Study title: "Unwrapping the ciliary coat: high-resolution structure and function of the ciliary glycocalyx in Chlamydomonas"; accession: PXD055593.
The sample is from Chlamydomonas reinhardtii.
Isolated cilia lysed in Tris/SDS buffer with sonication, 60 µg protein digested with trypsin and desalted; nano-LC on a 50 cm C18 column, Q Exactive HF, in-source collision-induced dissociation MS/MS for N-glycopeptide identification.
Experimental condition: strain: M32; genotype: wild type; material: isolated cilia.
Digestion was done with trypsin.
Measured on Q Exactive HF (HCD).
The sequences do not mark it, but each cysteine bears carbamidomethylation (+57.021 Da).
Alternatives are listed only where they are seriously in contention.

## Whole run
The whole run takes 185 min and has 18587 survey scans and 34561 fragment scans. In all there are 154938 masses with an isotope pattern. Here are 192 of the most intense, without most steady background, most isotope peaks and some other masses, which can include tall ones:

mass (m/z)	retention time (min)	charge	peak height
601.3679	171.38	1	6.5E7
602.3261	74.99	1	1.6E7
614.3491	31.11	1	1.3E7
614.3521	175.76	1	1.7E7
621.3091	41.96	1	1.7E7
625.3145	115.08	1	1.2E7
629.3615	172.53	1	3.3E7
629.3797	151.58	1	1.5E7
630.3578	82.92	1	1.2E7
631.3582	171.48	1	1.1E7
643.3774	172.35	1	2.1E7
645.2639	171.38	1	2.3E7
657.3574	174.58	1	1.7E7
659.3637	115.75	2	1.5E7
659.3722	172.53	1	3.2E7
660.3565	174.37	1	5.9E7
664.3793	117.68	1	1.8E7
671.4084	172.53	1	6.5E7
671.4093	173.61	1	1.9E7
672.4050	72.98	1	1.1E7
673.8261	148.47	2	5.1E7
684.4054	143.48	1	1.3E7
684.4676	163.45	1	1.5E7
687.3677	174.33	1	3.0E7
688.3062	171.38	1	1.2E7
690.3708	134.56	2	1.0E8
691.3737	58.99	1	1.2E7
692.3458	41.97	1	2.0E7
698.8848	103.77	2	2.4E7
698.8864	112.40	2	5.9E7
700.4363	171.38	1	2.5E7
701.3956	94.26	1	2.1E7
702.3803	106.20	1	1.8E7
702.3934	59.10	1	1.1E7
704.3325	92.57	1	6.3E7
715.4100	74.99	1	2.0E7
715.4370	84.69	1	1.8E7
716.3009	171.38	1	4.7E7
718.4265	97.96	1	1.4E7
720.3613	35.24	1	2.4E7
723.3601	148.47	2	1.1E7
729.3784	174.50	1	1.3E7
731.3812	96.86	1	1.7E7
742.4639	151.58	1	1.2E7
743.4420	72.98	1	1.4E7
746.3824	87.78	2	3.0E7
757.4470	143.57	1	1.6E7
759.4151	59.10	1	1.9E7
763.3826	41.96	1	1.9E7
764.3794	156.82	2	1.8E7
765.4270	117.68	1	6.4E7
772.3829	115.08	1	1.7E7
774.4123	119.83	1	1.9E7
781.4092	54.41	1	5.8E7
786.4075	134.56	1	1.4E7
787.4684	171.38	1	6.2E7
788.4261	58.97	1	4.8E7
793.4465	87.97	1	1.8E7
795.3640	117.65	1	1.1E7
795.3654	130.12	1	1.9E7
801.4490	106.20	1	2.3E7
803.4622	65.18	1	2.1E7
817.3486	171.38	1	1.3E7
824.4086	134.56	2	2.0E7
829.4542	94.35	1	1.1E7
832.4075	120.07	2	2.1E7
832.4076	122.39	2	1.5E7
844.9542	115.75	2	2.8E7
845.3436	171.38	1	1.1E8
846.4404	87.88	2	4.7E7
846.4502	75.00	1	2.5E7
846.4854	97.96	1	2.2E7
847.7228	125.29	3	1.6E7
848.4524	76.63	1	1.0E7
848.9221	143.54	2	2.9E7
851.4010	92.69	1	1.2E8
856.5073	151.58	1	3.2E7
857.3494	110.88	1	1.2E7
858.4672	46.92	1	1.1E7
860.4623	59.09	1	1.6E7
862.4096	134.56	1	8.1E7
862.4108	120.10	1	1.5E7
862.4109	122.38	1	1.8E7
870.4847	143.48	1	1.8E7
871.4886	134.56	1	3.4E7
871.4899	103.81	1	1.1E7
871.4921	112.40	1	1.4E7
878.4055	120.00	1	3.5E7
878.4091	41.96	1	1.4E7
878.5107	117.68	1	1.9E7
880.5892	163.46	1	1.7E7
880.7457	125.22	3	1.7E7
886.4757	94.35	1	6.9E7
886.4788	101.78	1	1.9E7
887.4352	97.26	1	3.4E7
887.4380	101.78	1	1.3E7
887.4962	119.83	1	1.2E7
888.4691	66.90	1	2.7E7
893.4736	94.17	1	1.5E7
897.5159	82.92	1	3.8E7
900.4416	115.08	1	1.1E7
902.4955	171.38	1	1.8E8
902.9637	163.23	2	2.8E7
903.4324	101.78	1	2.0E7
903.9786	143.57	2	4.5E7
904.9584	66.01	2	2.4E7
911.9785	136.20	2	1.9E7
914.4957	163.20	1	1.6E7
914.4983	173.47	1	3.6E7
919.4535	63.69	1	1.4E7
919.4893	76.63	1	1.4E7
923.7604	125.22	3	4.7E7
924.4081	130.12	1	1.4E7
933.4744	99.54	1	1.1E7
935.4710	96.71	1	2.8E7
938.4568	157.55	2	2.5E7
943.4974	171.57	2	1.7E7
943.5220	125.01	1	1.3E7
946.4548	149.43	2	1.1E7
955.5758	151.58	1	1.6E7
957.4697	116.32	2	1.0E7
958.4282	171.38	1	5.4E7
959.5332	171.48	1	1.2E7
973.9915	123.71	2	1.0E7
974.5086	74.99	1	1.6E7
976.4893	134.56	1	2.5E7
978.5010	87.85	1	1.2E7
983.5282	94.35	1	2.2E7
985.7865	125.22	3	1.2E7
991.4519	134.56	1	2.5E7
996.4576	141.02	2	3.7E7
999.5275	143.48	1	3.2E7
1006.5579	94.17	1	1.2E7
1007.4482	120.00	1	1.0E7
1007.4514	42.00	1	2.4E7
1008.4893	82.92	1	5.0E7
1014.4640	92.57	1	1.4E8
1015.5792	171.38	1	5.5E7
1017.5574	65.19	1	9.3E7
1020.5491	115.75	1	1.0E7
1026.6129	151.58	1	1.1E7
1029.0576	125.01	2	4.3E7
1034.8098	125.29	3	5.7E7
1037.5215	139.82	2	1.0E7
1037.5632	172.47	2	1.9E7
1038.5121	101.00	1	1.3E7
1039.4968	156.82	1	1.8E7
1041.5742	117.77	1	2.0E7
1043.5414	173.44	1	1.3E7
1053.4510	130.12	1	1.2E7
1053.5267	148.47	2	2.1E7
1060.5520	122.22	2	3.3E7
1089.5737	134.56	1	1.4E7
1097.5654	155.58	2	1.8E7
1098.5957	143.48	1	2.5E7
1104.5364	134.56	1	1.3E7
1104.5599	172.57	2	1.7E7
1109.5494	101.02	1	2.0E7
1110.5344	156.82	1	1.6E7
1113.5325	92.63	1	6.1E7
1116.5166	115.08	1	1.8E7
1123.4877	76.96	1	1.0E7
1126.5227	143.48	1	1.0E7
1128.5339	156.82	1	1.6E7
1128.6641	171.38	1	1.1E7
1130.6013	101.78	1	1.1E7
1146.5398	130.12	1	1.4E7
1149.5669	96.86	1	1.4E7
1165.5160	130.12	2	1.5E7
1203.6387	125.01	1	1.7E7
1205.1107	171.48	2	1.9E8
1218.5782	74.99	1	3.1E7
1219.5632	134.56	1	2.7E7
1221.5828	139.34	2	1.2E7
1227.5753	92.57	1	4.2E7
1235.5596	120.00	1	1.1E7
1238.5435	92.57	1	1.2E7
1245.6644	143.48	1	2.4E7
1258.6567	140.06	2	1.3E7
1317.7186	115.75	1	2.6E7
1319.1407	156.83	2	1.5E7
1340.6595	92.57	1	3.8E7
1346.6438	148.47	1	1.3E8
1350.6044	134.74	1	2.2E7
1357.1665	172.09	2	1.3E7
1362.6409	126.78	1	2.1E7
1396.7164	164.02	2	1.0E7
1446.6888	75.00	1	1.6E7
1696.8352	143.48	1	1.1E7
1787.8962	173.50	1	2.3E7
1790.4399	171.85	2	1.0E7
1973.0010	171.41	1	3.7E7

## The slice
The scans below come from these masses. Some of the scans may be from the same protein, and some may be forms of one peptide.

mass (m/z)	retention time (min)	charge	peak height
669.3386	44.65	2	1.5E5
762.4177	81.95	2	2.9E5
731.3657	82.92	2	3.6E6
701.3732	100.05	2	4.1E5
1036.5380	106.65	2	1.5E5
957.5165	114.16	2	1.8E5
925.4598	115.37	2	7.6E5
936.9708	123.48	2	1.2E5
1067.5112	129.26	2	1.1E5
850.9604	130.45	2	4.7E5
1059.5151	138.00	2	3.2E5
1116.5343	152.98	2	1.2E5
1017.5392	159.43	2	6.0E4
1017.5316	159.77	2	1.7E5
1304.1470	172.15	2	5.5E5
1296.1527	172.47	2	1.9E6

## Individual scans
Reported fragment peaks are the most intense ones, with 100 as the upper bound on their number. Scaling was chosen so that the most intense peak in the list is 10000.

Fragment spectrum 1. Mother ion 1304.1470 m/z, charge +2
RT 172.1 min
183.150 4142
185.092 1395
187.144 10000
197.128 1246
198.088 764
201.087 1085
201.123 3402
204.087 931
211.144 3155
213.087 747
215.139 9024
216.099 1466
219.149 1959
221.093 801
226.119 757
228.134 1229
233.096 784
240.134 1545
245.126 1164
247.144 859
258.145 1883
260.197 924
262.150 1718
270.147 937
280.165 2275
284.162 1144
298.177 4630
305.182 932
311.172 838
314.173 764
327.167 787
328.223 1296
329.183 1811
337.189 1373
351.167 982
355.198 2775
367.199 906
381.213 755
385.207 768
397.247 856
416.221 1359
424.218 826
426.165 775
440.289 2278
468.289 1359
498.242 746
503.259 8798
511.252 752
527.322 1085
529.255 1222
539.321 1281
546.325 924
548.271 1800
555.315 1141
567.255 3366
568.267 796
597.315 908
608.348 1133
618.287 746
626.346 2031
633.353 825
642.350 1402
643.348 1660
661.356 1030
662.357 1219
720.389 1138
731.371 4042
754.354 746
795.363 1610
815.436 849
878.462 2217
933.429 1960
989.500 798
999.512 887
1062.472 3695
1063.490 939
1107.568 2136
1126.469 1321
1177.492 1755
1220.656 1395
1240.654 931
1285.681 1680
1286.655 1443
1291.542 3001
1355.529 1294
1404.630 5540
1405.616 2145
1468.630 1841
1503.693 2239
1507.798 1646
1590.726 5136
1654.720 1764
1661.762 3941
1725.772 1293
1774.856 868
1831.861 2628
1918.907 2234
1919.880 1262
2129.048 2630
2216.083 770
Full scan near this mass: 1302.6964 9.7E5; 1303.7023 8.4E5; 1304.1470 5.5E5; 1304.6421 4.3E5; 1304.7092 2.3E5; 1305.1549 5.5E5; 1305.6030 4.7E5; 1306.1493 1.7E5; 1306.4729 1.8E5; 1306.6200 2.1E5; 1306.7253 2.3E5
Fragment assignments: a2 187.144; b2-H2O 197.128; b2 215.139; internal LSG-H2O 240.134; y2-NH3 245.126; internal LSG 258.145; y2 262.150; internal ISP-H2O 280.165; internal ISP 298.177; b3 328.223; internal SGLA 329.183; internal PLSG 355.198; internal SPLS 385.207; b4-H2O 397.247; y5-CH4SO 503.259; internal PLSGLA 539.321; y5 567.255; y6-CH4SO 618.287; y7-CH4SO 731.371; y7 795.363; y9-CH4SO 933.429; y10-CH4SO 1062.472; y10 1126.469; y11-CH4SO 1177.492; y12-CH4SO 1291.542; y12 1355.529; y13-CH4SO 1404.630; y13 1468.630; y14-CH4SO 1503.693; y15-CH4SO 1590.726; y15 1654.720; y16-CH4SO 1661.762; y16 1725.772; y17-CH4SO 1774.856; y18-CH4SO 1831.861; y19-CH4SO 1918.907; y21-CH4SO 2129.048
Call: TIISPLSGLASVLNDESDLDSAM(+15.99)SR (fairly high, 90%)
From: Uncharacterized protein (CHLRE_02g090050v5, A0A2K3E167)

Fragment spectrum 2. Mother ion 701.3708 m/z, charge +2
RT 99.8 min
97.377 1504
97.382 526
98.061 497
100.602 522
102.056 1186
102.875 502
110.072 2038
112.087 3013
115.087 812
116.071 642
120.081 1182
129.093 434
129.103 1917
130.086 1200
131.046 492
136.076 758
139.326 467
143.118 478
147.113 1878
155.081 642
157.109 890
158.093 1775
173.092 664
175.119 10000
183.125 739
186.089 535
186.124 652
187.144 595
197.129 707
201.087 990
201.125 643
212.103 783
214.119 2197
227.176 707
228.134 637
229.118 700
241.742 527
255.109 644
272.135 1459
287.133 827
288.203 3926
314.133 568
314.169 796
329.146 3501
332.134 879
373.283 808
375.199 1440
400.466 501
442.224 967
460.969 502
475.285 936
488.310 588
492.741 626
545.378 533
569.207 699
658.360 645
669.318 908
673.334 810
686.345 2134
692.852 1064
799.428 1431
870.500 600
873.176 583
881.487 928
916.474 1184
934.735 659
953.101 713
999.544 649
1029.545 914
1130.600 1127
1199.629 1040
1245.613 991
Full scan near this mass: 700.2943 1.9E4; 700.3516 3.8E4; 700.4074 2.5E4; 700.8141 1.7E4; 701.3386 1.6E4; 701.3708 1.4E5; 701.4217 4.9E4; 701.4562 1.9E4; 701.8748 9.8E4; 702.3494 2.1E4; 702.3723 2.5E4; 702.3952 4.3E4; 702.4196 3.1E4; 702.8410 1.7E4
Fragment assignments: immonium E 102.056; immonium R-NH3 112.087; y1-H2O 157.109; y1-NH3 158.093; y1 175.119; b2-NH3 255.109; b2 272.135; y2-NH3 287.133; internal LAE 314.169; y3 375.199; b6-NH3 669.318; b6 686.345; prec-NH3++ 692.852; b7 799.428; b8-NH3 881.487; y8 916.474; y9 1029.545; y10 1130.600; y11 1245.613
Call: RDTLAEIVEAER (high, 99%)
From: Flagellar-associated protein 172 (FAP172, A0A0A1GYE8)

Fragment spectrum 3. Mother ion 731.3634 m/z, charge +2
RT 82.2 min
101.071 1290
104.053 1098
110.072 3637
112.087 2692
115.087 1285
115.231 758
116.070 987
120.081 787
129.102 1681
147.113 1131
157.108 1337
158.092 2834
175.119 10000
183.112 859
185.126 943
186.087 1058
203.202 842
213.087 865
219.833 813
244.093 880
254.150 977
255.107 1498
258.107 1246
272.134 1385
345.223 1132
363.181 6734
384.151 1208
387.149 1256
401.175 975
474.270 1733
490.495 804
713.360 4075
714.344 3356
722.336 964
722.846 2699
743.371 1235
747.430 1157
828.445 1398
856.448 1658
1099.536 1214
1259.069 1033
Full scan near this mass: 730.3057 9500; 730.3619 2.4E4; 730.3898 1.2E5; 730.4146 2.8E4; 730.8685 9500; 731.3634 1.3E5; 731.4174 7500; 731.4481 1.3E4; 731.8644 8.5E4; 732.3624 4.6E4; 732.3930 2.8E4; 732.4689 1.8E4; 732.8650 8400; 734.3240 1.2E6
Fragment assignments: immonium Q 101.071; immonium M 104.053; immonium R-NH3 112.087; y1-H2O 157.108; y1-NH3 158.092; y1 175.119; internal AL 185.126; internal QD 244.093; b2-NH3 255.107; b2 272.134; y3 363.181; b3-NH3 384.151; b3 401.175; prec-NH3++ 722.846; b7 743.371; b8 856.448; b10 1099.536
Call: RDEALSAIQDGMR (high, 99%)
From: Flagellar-associated protein 172 (FAP172, A0A0A1GYE8)

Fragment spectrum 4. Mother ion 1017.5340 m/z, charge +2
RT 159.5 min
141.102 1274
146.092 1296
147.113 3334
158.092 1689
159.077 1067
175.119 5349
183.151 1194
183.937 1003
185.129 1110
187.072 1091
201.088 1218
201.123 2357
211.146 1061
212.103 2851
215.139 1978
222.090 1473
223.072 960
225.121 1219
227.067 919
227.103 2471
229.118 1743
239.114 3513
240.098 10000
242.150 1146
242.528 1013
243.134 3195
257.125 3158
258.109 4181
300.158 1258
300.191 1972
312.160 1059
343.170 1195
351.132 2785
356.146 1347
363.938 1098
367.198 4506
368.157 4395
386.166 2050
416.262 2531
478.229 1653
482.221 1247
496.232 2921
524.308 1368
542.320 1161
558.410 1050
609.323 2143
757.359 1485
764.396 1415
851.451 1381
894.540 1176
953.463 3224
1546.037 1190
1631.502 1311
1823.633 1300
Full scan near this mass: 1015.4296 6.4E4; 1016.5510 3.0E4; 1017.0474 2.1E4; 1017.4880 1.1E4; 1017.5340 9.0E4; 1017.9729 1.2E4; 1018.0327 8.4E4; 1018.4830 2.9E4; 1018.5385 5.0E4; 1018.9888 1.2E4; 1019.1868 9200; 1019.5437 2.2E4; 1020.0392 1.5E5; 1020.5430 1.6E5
Fragment assignments: y1 147.113; b2-H2O 240.098; b2 258.109; internal IEG 300.158; internal SLV 300.191; y3 367.198; b3-H2O 368.157; b3 386.166; y4-H2O 478.229; y5 609.323; y7 851.451
Call: EQQQQELSLVLEIEGYK (fairly high, 90%)
From: Flagellar-associated protein 172 (FAP172, A0A0A1GYE8)

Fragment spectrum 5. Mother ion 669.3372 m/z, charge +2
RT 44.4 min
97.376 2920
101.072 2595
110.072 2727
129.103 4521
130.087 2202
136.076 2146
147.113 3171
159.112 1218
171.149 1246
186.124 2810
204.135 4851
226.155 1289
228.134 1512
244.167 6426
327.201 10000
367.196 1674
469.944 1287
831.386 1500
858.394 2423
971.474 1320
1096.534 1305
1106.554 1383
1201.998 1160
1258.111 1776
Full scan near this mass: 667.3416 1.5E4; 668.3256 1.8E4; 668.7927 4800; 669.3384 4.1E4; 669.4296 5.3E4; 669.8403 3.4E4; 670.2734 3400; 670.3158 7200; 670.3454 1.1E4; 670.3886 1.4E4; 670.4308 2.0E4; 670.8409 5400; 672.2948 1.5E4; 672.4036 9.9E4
Fragment assignments: immonium Q 101.072; y1-H2O 129.103; y1-NH3 130.087; immonium Y 136.076; y1 147.113; y2-H2O 186.124; y2 204.135; b2 228.134; y3 367.196; b7 858.394; b8 971.474
Call: VQTERDELYGK (fairly high, 90%)
From: Dynein regulatory complex subunit 4 (DRC4, Q7XJ96)

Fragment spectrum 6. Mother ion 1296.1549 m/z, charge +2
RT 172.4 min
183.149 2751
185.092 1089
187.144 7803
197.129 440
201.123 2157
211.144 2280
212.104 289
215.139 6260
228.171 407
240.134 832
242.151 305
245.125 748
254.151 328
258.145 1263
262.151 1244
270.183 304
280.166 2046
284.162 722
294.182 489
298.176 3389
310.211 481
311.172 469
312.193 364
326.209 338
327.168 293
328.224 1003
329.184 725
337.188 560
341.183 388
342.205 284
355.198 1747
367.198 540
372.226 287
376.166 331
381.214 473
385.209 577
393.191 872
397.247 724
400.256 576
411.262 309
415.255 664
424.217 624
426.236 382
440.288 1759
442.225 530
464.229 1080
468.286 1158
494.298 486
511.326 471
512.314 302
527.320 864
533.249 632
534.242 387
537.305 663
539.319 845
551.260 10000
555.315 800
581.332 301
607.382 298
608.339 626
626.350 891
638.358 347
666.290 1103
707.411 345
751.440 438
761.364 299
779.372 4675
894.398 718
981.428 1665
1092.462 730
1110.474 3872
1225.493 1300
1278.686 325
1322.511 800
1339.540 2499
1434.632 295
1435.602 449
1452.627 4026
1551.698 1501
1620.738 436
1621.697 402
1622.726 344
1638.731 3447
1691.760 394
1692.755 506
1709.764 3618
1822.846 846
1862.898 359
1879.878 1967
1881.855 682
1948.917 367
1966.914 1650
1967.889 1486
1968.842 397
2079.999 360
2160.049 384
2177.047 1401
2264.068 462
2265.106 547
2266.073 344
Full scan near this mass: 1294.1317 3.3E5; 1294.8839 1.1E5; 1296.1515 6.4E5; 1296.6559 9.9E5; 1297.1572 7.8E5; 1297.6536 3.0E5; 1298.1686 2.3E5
Relative to scan 1, the neutral mass is about 15.98 Da lighter. The peaks in common include scan 1's b2, b3 and y2. Shifted by that mass: that scan's y5 to 551.260, y7 to 779.372, y10 to 1110.474, y12 to 1339.540, y13 to 1452.627.
Fragment assignments: internal PL-CO 183.149; internal SP 185.092; a2 187.144; b2-H2O 197.129; internal IS 201.123; internal PL 211.144; b2 215.139; internal LSG-H2O 240.134; internal GLA 242.151; y2-NH3 245.125; internal LSG 258.145; y2 262.151; internal ISP-H2O 280.166; internal ISP 298.176; b3-H2O 310.211; b3 328.224; internal SGLA 329.184; internal PLSG 355.198; y3-NH3 376.166; internal SPLS 385.209; y3 393.191; b4-H2O 397.247; internal IISP 411.262; b4 415.255; y4 464.229; b5-H2O 494.298; b5 512.314; y5-H2O 533.249; internal PLSGLA 539.319; y5 551.260; b6-H2O 607.382; y6 666.290; b8-H2O 751.440; y7-H2O 761.364; y7 779.372; y8 894.398; y9 981.428; y10-H2O 1092.462; y10 1110.474; y11 1225.493; y12-NH3 1322.511; y12 1339.540; y13-NH3 1435.602; y13 1452.627; y14 1551.698; y15-NH3 1621.697; y15 1638.731; y16-H2O 1691.760; y16-H2O iso1 1692.755; y16 1709.764; y17 1822.846; y18 1879.878; y19 1966.914; y20 2079.999; y21 2177.047; y22 2264.068
Call: TIISPLSGLASVLNDESDLDSAMSR (high, 99%)
From: Uncharacterized protein (CHLRE_02g090050v5, A0A2K3E167)

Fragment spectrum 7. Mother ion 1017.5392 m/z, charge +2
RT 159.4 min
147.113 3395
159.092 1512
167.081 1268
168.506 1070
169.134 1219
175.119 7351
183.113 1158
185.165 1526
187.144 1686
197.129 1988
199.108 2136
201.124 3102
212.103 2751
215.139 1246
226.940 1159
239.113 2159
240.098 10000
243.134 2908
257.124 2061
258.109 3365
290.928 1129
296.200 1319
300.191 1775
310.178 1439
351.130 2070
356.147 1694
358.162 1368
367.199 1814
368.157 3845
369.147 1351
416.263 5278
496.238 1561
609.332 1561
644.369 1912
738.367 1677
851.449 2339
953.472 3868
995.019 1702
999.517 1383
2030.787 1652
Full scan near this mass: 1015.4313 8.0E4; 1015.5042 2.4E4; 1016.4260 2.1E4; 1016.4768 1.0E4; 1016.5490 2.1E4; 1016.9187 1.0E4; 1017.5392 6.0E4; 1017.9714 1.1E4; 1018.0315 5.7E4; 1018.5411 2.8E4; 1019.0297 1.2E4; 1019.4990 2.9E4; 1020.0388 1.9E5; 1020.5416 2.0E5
Same precursor as scan 4 and at about the same time. Shared peaks include that scan's b2, y1, y3, y5 and y7.
Fragment assignments: y1 147.113; b2-H2O 240.098; b2 258.109; internal SLV 300.191; y2 310.178; y3 367.199; b3-H2O 368.157; b3-NH3 369.147; y4 496.238; y5 609.332; y6 738.367; y7 851.449
Call: EQQQQELSLVLEIEGYK (fairly high, 90%)
From: Flagellar-associated protein 172 (FAP172, A0A0A1GYE8)

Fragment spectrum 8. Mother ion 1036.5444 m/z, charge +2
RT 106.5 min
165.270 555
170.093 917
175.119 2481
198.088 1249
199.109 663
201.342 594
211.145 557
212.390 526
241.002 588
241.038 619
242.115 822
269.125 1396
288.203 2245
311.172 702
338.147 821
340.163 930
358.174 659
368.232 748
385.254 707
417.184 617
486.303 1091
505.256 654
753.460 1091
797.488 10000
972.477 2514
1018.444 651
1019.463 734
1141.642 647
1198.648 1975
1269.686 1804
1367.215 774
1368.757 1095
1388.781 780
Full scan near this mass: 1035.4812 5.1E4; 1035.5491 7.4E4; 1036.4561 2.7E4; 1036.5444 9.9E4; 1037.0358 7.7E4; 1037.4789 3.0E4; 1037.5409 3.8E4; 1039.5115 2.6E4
Fragment assignments: y1 175.119; b3-H2O 198.088; internal TP 199.109; internal PL 211.145; b4-H2O 269.125; y2 288.203; b5-H2O 340.163; b5 358.174; y3-NH3 368.232; y3 385.254; y4 486.303; y7 797.488; y11 1141.642; y12 1198.648; y13 1269.686; y14 1368.757
Call: GGTAASTSAVAGGATDPLTTPLR (fairly high, 90%)
From: IQCH-like ATP-grasp domain-containing protein (CHLRE_10g440950v5, A0A2K3DAH7)

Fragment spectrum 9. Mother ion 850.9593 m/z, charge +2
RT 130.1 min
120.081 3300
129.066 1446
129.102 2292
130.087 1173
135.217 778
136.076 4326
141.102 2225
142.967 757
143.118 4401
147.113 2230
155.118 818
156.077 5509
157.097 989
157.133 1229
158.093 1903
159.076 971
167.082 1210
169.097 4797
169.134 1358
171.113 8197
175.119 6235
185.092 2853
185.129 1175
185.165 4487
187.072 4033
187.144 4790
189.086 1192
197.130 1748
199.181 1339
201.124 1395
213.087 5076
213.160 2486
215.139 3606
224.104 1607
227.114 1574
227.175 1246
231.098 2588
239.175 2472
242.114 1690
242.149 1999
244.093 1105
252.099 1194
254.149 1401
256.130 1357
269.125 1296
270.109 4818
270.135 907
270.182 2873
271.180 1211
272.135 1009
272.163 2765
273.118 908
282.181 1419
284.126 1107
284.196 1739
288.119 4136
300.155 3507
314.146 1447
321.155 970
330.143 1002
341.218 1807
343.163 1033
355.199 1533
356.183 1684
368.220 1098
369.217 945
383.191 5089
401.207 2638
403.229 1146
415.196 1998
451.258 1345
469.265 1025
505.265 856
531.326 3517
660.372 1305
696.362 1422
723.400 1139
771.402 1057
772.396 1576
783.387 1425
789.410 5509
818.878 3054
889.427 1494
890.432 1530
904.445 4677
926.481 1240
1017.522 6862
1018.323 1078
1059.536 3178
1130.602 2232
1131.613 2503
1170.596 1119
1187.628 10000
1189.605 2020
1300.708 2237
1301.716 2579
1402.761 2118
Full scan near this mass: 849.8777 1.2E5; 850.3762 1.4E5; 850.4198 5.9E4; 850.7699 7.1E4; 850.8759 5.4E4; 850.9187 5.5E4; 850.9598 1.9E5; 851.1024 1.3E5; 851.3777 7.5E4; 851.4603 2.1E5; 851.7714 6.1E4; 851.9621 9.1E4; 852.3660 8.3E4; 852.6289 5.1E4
Fragment assignments: y1-H2O 129.102; y1-NH3 130.087; a2 143.118; y1 147.113; b2 171.113; internal GET-H2O 270.109; a3 272.163; internal LGL 284.196; internal GET 288.119; b3 300.155; b4-H2O 383.191; b4 401.207; y4 531.326; y5 660.372; y6-H2O 771.402; y6-NH3 772.396; y6 789.410; y7 904.445; y8 1017.522; y9 1130.602; y9 iso1 1131.613; b11 1170.596; y10 1187.628; y11 1300.708; y11 iso1 1301.716
Call: LGETLGLLDEELRDK (high, 99%)
From: Flagellar-associated protein 172 (FAP172, A0A0A1GYE8)

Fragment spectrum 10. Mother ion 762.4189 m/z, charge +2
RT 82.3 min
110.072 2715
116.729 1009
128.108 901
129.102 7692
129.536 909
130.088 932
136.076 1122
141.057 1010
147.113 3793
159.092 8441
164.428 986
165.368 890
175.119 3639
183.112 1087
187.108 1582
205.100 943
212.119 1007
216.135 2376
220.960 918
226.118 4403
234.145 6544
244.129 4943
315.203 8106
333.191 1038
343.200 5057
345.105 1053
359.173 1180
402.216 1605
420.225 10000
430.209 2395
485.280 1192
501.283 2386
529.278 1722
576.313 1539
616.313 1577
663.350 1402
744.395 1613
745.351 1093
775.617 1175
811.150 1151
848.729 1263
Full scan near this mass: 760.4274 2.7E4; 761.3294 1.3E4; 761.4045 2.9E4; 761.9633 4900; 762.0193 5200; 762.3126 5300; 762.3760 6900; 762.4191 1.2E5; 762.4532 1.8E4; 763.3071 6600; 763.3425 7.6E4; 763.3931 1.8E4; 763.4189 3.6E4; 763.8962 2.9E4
Fragment assignments: no ion series assigned
Call: unknown

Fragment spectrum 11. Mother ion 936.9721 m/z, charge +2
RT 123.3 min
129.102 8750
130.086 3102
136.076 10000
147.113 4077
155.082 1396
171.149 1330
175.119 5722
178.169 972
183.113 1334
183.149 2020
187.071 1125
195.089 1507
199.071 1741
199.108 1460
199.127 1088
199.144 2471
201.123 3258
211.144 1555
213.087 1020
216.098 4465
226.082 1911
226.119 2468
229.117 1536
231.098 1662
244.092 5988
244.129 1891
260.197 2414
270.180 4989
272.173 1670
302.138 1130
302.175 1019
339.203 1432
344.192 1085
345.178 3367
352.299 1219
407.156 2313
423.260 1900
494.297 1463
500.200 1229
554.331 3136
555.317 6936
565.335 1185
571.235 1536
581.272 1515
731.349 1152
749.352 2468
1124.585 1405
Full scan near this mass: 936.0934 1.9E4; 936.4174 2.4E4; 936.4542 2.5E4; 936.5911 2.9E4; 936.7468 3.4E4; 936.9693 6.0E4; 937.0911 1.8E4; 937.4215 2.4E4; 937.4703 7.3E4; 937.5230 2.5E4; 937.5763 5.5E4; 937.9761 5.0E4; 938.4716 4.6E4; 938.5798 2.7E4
Fragment assignments: y1-H2O 129.102; y1-NH3 130.086; immonium Y 136.076; y1 147.113; a2 216.098; b2-H2O 226.082; b2 244.092; y2 260.197; b3 407.156; y3 423.260; y4 494.297; y5 565.335; b10-H2O++ 581.272; b6 749.352; y10 1124.585
Call: NEYDKVISETEAAYLK (high, 99%)
From: Microtubule nucleation factor SSNA1 (SSNA1, Q9XF62)

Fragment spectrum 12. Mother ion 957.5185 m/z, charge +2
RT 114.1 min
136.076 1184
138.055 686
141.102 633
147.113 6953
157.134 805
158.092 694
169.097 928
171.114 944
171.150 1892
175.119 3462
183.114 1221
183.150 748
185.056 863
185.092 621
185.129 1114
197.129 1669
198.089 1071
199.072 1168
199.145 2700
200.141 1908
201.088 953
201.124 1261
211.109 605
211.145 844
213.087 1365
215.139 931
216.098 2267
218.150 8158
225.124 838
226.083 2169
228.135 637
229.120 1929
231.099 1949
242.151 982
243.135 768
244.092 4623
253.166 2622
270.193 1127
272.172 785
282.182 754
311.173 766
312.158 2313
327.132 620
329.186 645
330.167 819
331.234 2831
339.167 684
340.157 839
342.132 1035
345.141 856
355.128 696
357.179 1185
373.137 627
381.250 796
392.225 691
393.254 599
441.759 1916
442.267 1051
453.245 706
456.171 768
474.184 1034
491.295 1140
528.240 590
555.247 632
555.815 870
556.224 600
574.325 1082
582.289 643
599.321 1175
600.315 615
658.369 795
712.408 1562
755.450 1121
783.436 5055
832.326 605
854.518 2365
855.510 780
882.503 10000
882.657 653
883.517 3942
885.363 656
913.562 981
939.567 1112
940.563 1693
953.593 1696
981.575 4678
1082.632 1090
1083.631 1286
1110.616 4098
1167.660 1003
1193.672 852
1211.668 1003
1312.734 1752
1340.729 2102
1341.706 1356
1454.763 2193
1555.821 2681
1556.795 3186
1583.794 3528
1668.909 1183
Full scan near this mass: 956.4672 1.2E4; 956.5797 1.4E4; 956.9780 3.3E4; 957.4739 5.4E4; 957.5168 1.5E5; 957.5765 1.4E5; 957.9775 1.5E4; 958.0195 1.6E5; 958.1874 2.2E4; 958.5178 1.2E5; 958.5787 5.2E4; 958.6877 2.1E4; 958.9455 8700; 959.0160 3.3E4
Fragment assignments: y1 147.113; internal LA-CO 157.134; internal AV 171.114; internal VV-CO 171.150; internal LA 185.129; internal VV 199.145; y2-H2O 200.141; internal AE 201.088; y2-NH3 201.124; internal VE-H2O 211.109; internal ET-H2O 213.087; internal EL-CO 215.139; internal EN-CO 216.098; y2 218.150; internal EL-H2O 225.124; internal EN-H2O 226.083; internal VE 229.120; internal ET 231.099; internal EL 243.135; internal EN 244.092; b2-NH3 253.166; b2 270.193; internal VET-H2O 312.158; internal TEN-H2O 327.132; internal VET 330.167; y3 331.234; internal NEL-H2O 339.167; internal TEN 345.141; internal ENE-H2O 355.128; internal NEL 357.179; internal ENE 373.137; b8++ 441.759; y4-H2O 442.267; b4-NH3 453.245; internal ETEN 474.184; b9++ 491.295; b10++ 555.815; y5 574.325; b5-NH3 582.289; b5 599.321; y12++ 658.369; b6 712.408; b7 783.436; a8 854.518; b8 882.503; b9 981.575; a10 1082.632; a10 iso1 1083.631; b10 1110.616; b11-H2O 1193.672; b11 1211.668; b12 1340.729; b13 1454.763; y14-NH3 1556.795; b14 1583.794
Call: IRAEELAVVETENELAK (high, 99%)
From: Flagellar-associated protein 172 (FAP172, A0A0A1GYE8)

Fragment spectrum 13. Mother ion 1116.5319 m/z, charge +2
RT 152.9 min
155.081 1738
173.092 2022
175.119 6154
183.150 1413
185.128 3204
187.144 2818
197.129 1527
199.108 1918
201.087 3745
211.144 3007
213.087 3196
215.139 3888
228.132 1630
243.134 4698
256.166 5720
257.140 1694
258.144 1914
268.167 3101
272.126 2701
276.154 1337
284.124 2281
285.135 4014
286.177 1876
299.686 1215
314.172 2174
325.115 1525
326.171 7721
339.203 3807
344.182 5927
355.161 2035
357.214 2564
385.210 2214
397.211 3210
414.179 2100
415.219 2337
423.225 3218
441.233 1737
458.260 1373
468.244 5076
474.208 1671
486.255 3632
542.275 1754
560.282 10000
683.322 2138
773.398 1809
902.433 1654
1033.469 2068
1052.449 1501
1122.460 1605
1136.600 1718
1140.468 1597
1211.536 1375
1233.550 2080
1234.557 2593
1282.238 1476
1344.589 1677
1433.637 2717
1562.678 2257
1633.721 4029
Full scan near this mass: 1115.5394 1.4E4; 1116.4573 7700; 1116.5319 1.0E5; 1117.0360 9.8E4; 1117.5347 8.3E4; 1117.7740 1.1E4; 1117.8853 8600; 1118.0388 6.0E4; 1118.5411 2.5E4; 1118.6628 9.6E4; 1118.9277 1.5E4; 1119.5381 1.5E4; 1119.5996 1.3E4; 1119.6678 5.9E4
Fragment assignments: b3 256.166; y2-H2O 258.144; internal TLA-H2O 268.167; internal AEA 272.126; y2 276.154; internal TLA 286.177; internal ALE 314.172; internal LET-H2O 326.171; internal LET 344.182; a4 357.214; b4 385.210; internal HFE 414.179; internal ALET 415.219; y3 423.225; a5 458.260; b5-H2O 468.244; b5 486.255; y4-H2O 542.275; y4 560.282; y6 773.398; y7 902.433; y8 1033.469; y10 1233.550; y10 iso1 1234.557; y11-H2O 1344.589; y12 1433.637; y13 1562.678; y14 1633.721
Call: AALETLAEAEAEMENVHFEK (high, 99%)
From: Flagellar-associated protein 172 (FAP172, A0A0A1GYE8)

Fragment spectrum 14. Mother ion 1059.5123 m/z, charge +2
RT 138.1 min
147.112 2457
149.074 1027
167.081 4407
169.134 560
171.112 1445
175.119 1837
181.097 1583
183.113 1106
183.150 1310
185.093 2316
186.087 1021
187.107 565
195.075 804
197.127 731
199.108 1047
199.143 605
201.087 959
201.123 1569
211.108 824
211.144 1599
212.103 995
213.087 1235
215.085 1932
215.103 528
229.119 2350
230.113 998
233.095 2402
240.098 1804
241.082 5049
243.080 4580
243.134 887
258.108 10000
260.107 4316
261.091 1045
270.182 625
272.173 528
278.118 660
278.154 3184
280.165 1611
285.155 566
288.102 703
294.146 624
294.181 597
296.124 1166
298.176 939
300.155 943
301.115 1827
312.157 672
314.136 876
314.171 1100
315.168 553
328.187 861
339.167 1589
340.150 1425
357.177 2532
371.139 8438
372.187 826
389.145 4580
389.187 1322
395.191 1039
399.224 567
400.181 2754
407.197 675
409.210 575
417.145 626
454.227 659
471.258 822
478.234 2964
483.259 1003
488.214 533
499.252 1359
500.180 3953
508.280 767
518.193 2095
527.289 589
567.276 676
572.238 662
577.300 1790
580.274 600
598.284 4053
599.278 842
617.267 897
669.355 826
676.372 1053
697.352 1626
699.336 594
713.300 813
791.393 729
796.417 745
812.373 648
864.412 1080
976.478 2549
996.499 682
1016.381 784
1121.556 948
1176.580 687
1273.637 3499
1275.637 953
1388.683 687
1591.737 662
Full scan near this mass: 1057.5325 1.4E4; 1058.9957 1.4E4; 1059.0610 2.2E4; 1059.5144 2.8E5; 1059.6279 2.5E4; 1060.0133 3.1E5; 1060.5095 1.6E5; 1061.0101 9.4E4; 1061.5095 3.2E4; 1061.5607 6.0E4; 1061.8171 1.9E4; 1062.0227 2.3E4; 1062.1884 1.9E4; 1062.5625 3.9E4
Fragment assignments: y1 147.112; a2 233.095; b2-H2O 243.080; b2 261.091; internal VVA 270.182; y2 278.154; internal PTV-H2O 280.165; internal VGQ 285.155; internal DPT-H2O 296.124; internal PTV 298.176; internal VAE 300.155; internal GQD 301.115; internal DPT 314.136; internal DVV 314.171; internal VLD 328.187; internal QEV-H2O 339.167; internal QEV 357.177; b3-H2O 371.139; b3 389.145; y3-H2O 389.187; internal VVAE 399.224; internal VGQD 400.181; y3 407.197; y4 478.234; internal PTVGQ 483.259; internal MQEV 488.214; b4-H2O 500.180; b4 518.193; y5 577.300; internal PTVGQD 598.284; b5 617.267; y6 676.372; y7 791.393; y9 976.478; y11 1176.580; y12 1273.637; y13 1388.683
Call: EMQEVLDPTVGQDVVAEMK (high, 99%)
From: Flagellar-associated protein 172 (FAP172, A0A0A1GYE8)

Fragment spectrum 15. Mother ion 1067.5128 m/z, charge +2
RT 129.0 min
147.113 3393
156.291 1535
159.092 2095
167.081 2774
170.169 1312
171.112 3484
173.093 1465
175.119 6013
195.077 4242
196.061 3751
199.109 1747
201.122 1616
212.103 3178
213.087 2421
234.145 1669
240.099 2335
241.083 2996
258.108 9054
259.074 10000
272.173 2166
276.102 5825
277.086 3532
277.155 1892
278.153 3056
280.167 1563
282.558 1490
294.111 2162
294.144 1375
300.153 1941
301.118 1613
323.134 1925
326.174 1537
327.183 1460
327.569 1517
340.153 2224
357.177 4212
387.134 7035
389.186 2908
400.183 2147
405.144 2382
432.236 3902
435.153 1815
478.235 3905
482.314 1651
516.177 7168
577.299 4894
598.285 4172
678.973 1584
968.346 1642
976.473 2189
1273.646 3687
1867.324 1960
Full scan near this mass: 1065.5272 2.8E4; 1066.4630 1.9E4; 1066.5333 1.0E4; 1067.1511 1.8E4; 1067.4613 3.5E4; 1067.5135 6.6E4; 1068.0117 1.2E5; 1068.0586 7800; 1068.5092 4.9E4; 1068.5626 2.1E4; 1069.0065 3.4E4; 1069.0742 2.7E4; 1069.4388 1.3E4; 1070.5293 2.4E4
Against scan 14, this peptide measures about 16.00 Da heavier. The peaks in common include that scan's y1, y2, y4, y5, y9 and y12. Shifted by that mass: scan 14's b2 to 277.086, b3 to 405.144.
Fragment assignments: y1 147.113; b2-CH4SO 213.087; b2-H2O 259.074; b2 277.086; y2 278.153; internal VAE 300.153; internal LDP 326.174; internal QEV 357.177; b3-H2O 387.134; y3-H2O 389.186; internal VGQD 400.183; b3 405.144; y4 478.235; b4-H2O 516.177; y5 577.299; internal PTVGQD 598.285; y9 976.473; y12 1273.646
Call: EM(+15.99)QEVLDPTVGQDVVAEMK (fairly high, 90%)
From: Flagellar-associated protein 172 (FAP172, A0A0A1GYE8)

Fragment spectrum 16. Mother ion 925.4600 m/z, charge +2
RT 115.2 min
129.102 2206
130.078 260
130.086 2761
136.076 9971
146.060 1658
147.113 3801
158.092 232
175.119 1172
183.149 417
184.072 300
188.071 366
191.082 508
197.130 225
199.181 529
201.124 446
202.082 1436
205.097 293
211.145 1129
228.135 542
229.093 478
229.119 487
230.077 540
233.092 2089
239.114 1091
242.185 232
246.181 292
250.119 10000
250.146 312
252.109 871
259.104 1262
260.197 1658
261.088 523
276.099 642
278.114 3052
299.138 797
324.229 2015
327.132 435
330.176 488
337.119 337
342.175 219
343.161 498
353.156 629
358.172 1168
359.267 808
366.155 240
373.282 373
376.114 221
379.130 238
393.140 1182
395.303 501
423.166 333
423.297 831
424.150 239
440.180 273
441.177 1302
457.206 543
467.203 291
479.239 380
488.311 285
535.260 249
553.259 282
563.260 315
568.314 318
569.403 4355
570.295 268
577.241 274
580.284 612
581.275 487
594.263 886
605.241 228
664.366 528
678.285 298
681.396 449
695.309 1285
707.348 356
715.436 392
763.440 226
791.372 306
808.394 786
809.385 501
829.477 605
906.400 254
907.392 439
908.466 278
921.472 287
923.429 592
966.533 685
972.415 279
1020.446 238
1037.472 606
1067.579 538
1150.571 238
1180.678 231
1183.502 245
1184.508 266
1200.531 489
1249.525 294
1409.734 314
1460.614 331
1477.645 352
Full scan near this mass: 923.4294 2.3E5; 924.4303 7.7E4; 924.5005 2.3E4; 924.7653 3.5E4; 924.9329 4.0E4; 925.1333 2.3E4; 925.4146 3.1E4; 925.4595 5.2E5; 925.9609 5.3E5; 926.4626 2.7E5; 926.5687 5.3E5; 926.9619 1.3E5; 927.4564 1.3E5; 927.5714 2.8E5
Fragment assignments: y1-H2O 129.102; y1-NH3 130.086; immonium Y 136.076; y1 147.113; internal DI-CO 201.124; internal ND-CO 202.082; internal NL 228.135; internal NN 229.093; internal DI 229.119; internal ND 230.077; internal TH 239.114; y2-H2O 242.185; a2 250.119; internal HN 252.109; y2 260.197; b2-NH3 261.088; b2 278.114; internal YY-CO 299.138; internal YY 327.132; internal NNL 342.175; internal NDI 343.161; internal THN 353.156; internal HNN 366.155; y3 373.282; internal YND 393.140; b3-H2O 423.166; b3-NH3 424.150; b3 441.177; internal NNLD 457.206; internal THNN 467.203; internal HNNL 479.239; y4 488.311; y6 715.436; y7 829.477; y8 966.533; y9 1067.579; y10 1180.678; b10 1249.525; y12 1409.734; b12-NH3 1460.614; b12 1477.645
Call: NYYNDITHNNLDLIK (high, 99%)
From: Dynein regulatory complex subunit 4 (DRC4, Q7XJ96)

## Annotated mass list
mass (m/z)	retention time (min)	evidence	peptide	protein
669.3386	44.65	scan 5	VQTERDELYGK	DRC4
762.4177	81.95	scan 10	not assigned	-
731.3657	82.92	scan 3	RDEALSAIQDGMR	FAP172
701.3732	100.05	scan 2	RDTLAEIVEAER	FAP172
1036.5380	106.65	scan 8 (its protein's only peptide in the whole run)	GGTAASTSAVAGGATDPLTTPLR	IQCH-like ATP-grasp domain-containing protein (A0A2K3DAH7) (rests on one peptide)
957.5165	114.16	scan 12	IRAEELAVVETENELAK	FAP172
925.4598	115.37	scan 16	NYYNDITHNNLDLIK	DRC4
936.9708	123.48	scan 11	NEYDKVISETEAAYLK	SSNA1
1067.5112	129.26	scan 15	EM(+15.99)QEVLDPTVGQDVVAEMK	FAP172
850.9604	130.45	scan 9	LGETLGLLDEELRDK	FAP172
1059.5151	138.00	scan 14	EMQEVLDPTVGQDVVAEMK	FAP172
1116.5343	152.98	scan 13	AALETLAEAEAEMENVHFEK	FAP172
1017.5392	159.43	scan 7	EQQQQELSLVLEIEGYK	FAP172
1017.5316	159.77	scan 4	EQQQQELSLVLEIEGYK	FAP172
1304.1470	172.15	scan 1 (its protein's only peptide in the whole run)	TIISPLSGLASVLNDESDLDSAM(+15.99)SR	Uncharacterized protein (A0A2K3E167) (rests on one peptide)
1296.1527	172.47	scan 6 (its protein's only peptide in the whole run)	TIISPLSGLASVLNDESDLDSAMSR	Uncharacterized protein (A0A2K3E167) (rests on one peptide)

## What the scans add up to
- Scans 2, 3, 4, 7, 9, 12, 13, 14 and 15: 7 peptides of Flagellar-associated protein 172 (FAP172, A0A0A1GYE8). These scans cover residues 217-236, 253-282, 404-420, 435-449, 639-650 and 664-682 of its 904 residues.
- Scans 5 and 16: 2 peptides of Dynein regulatory complex subunit 4 (DRC4, Q7XJ96). These scans cover residues 234-248 and 337-347 of its 471 residues.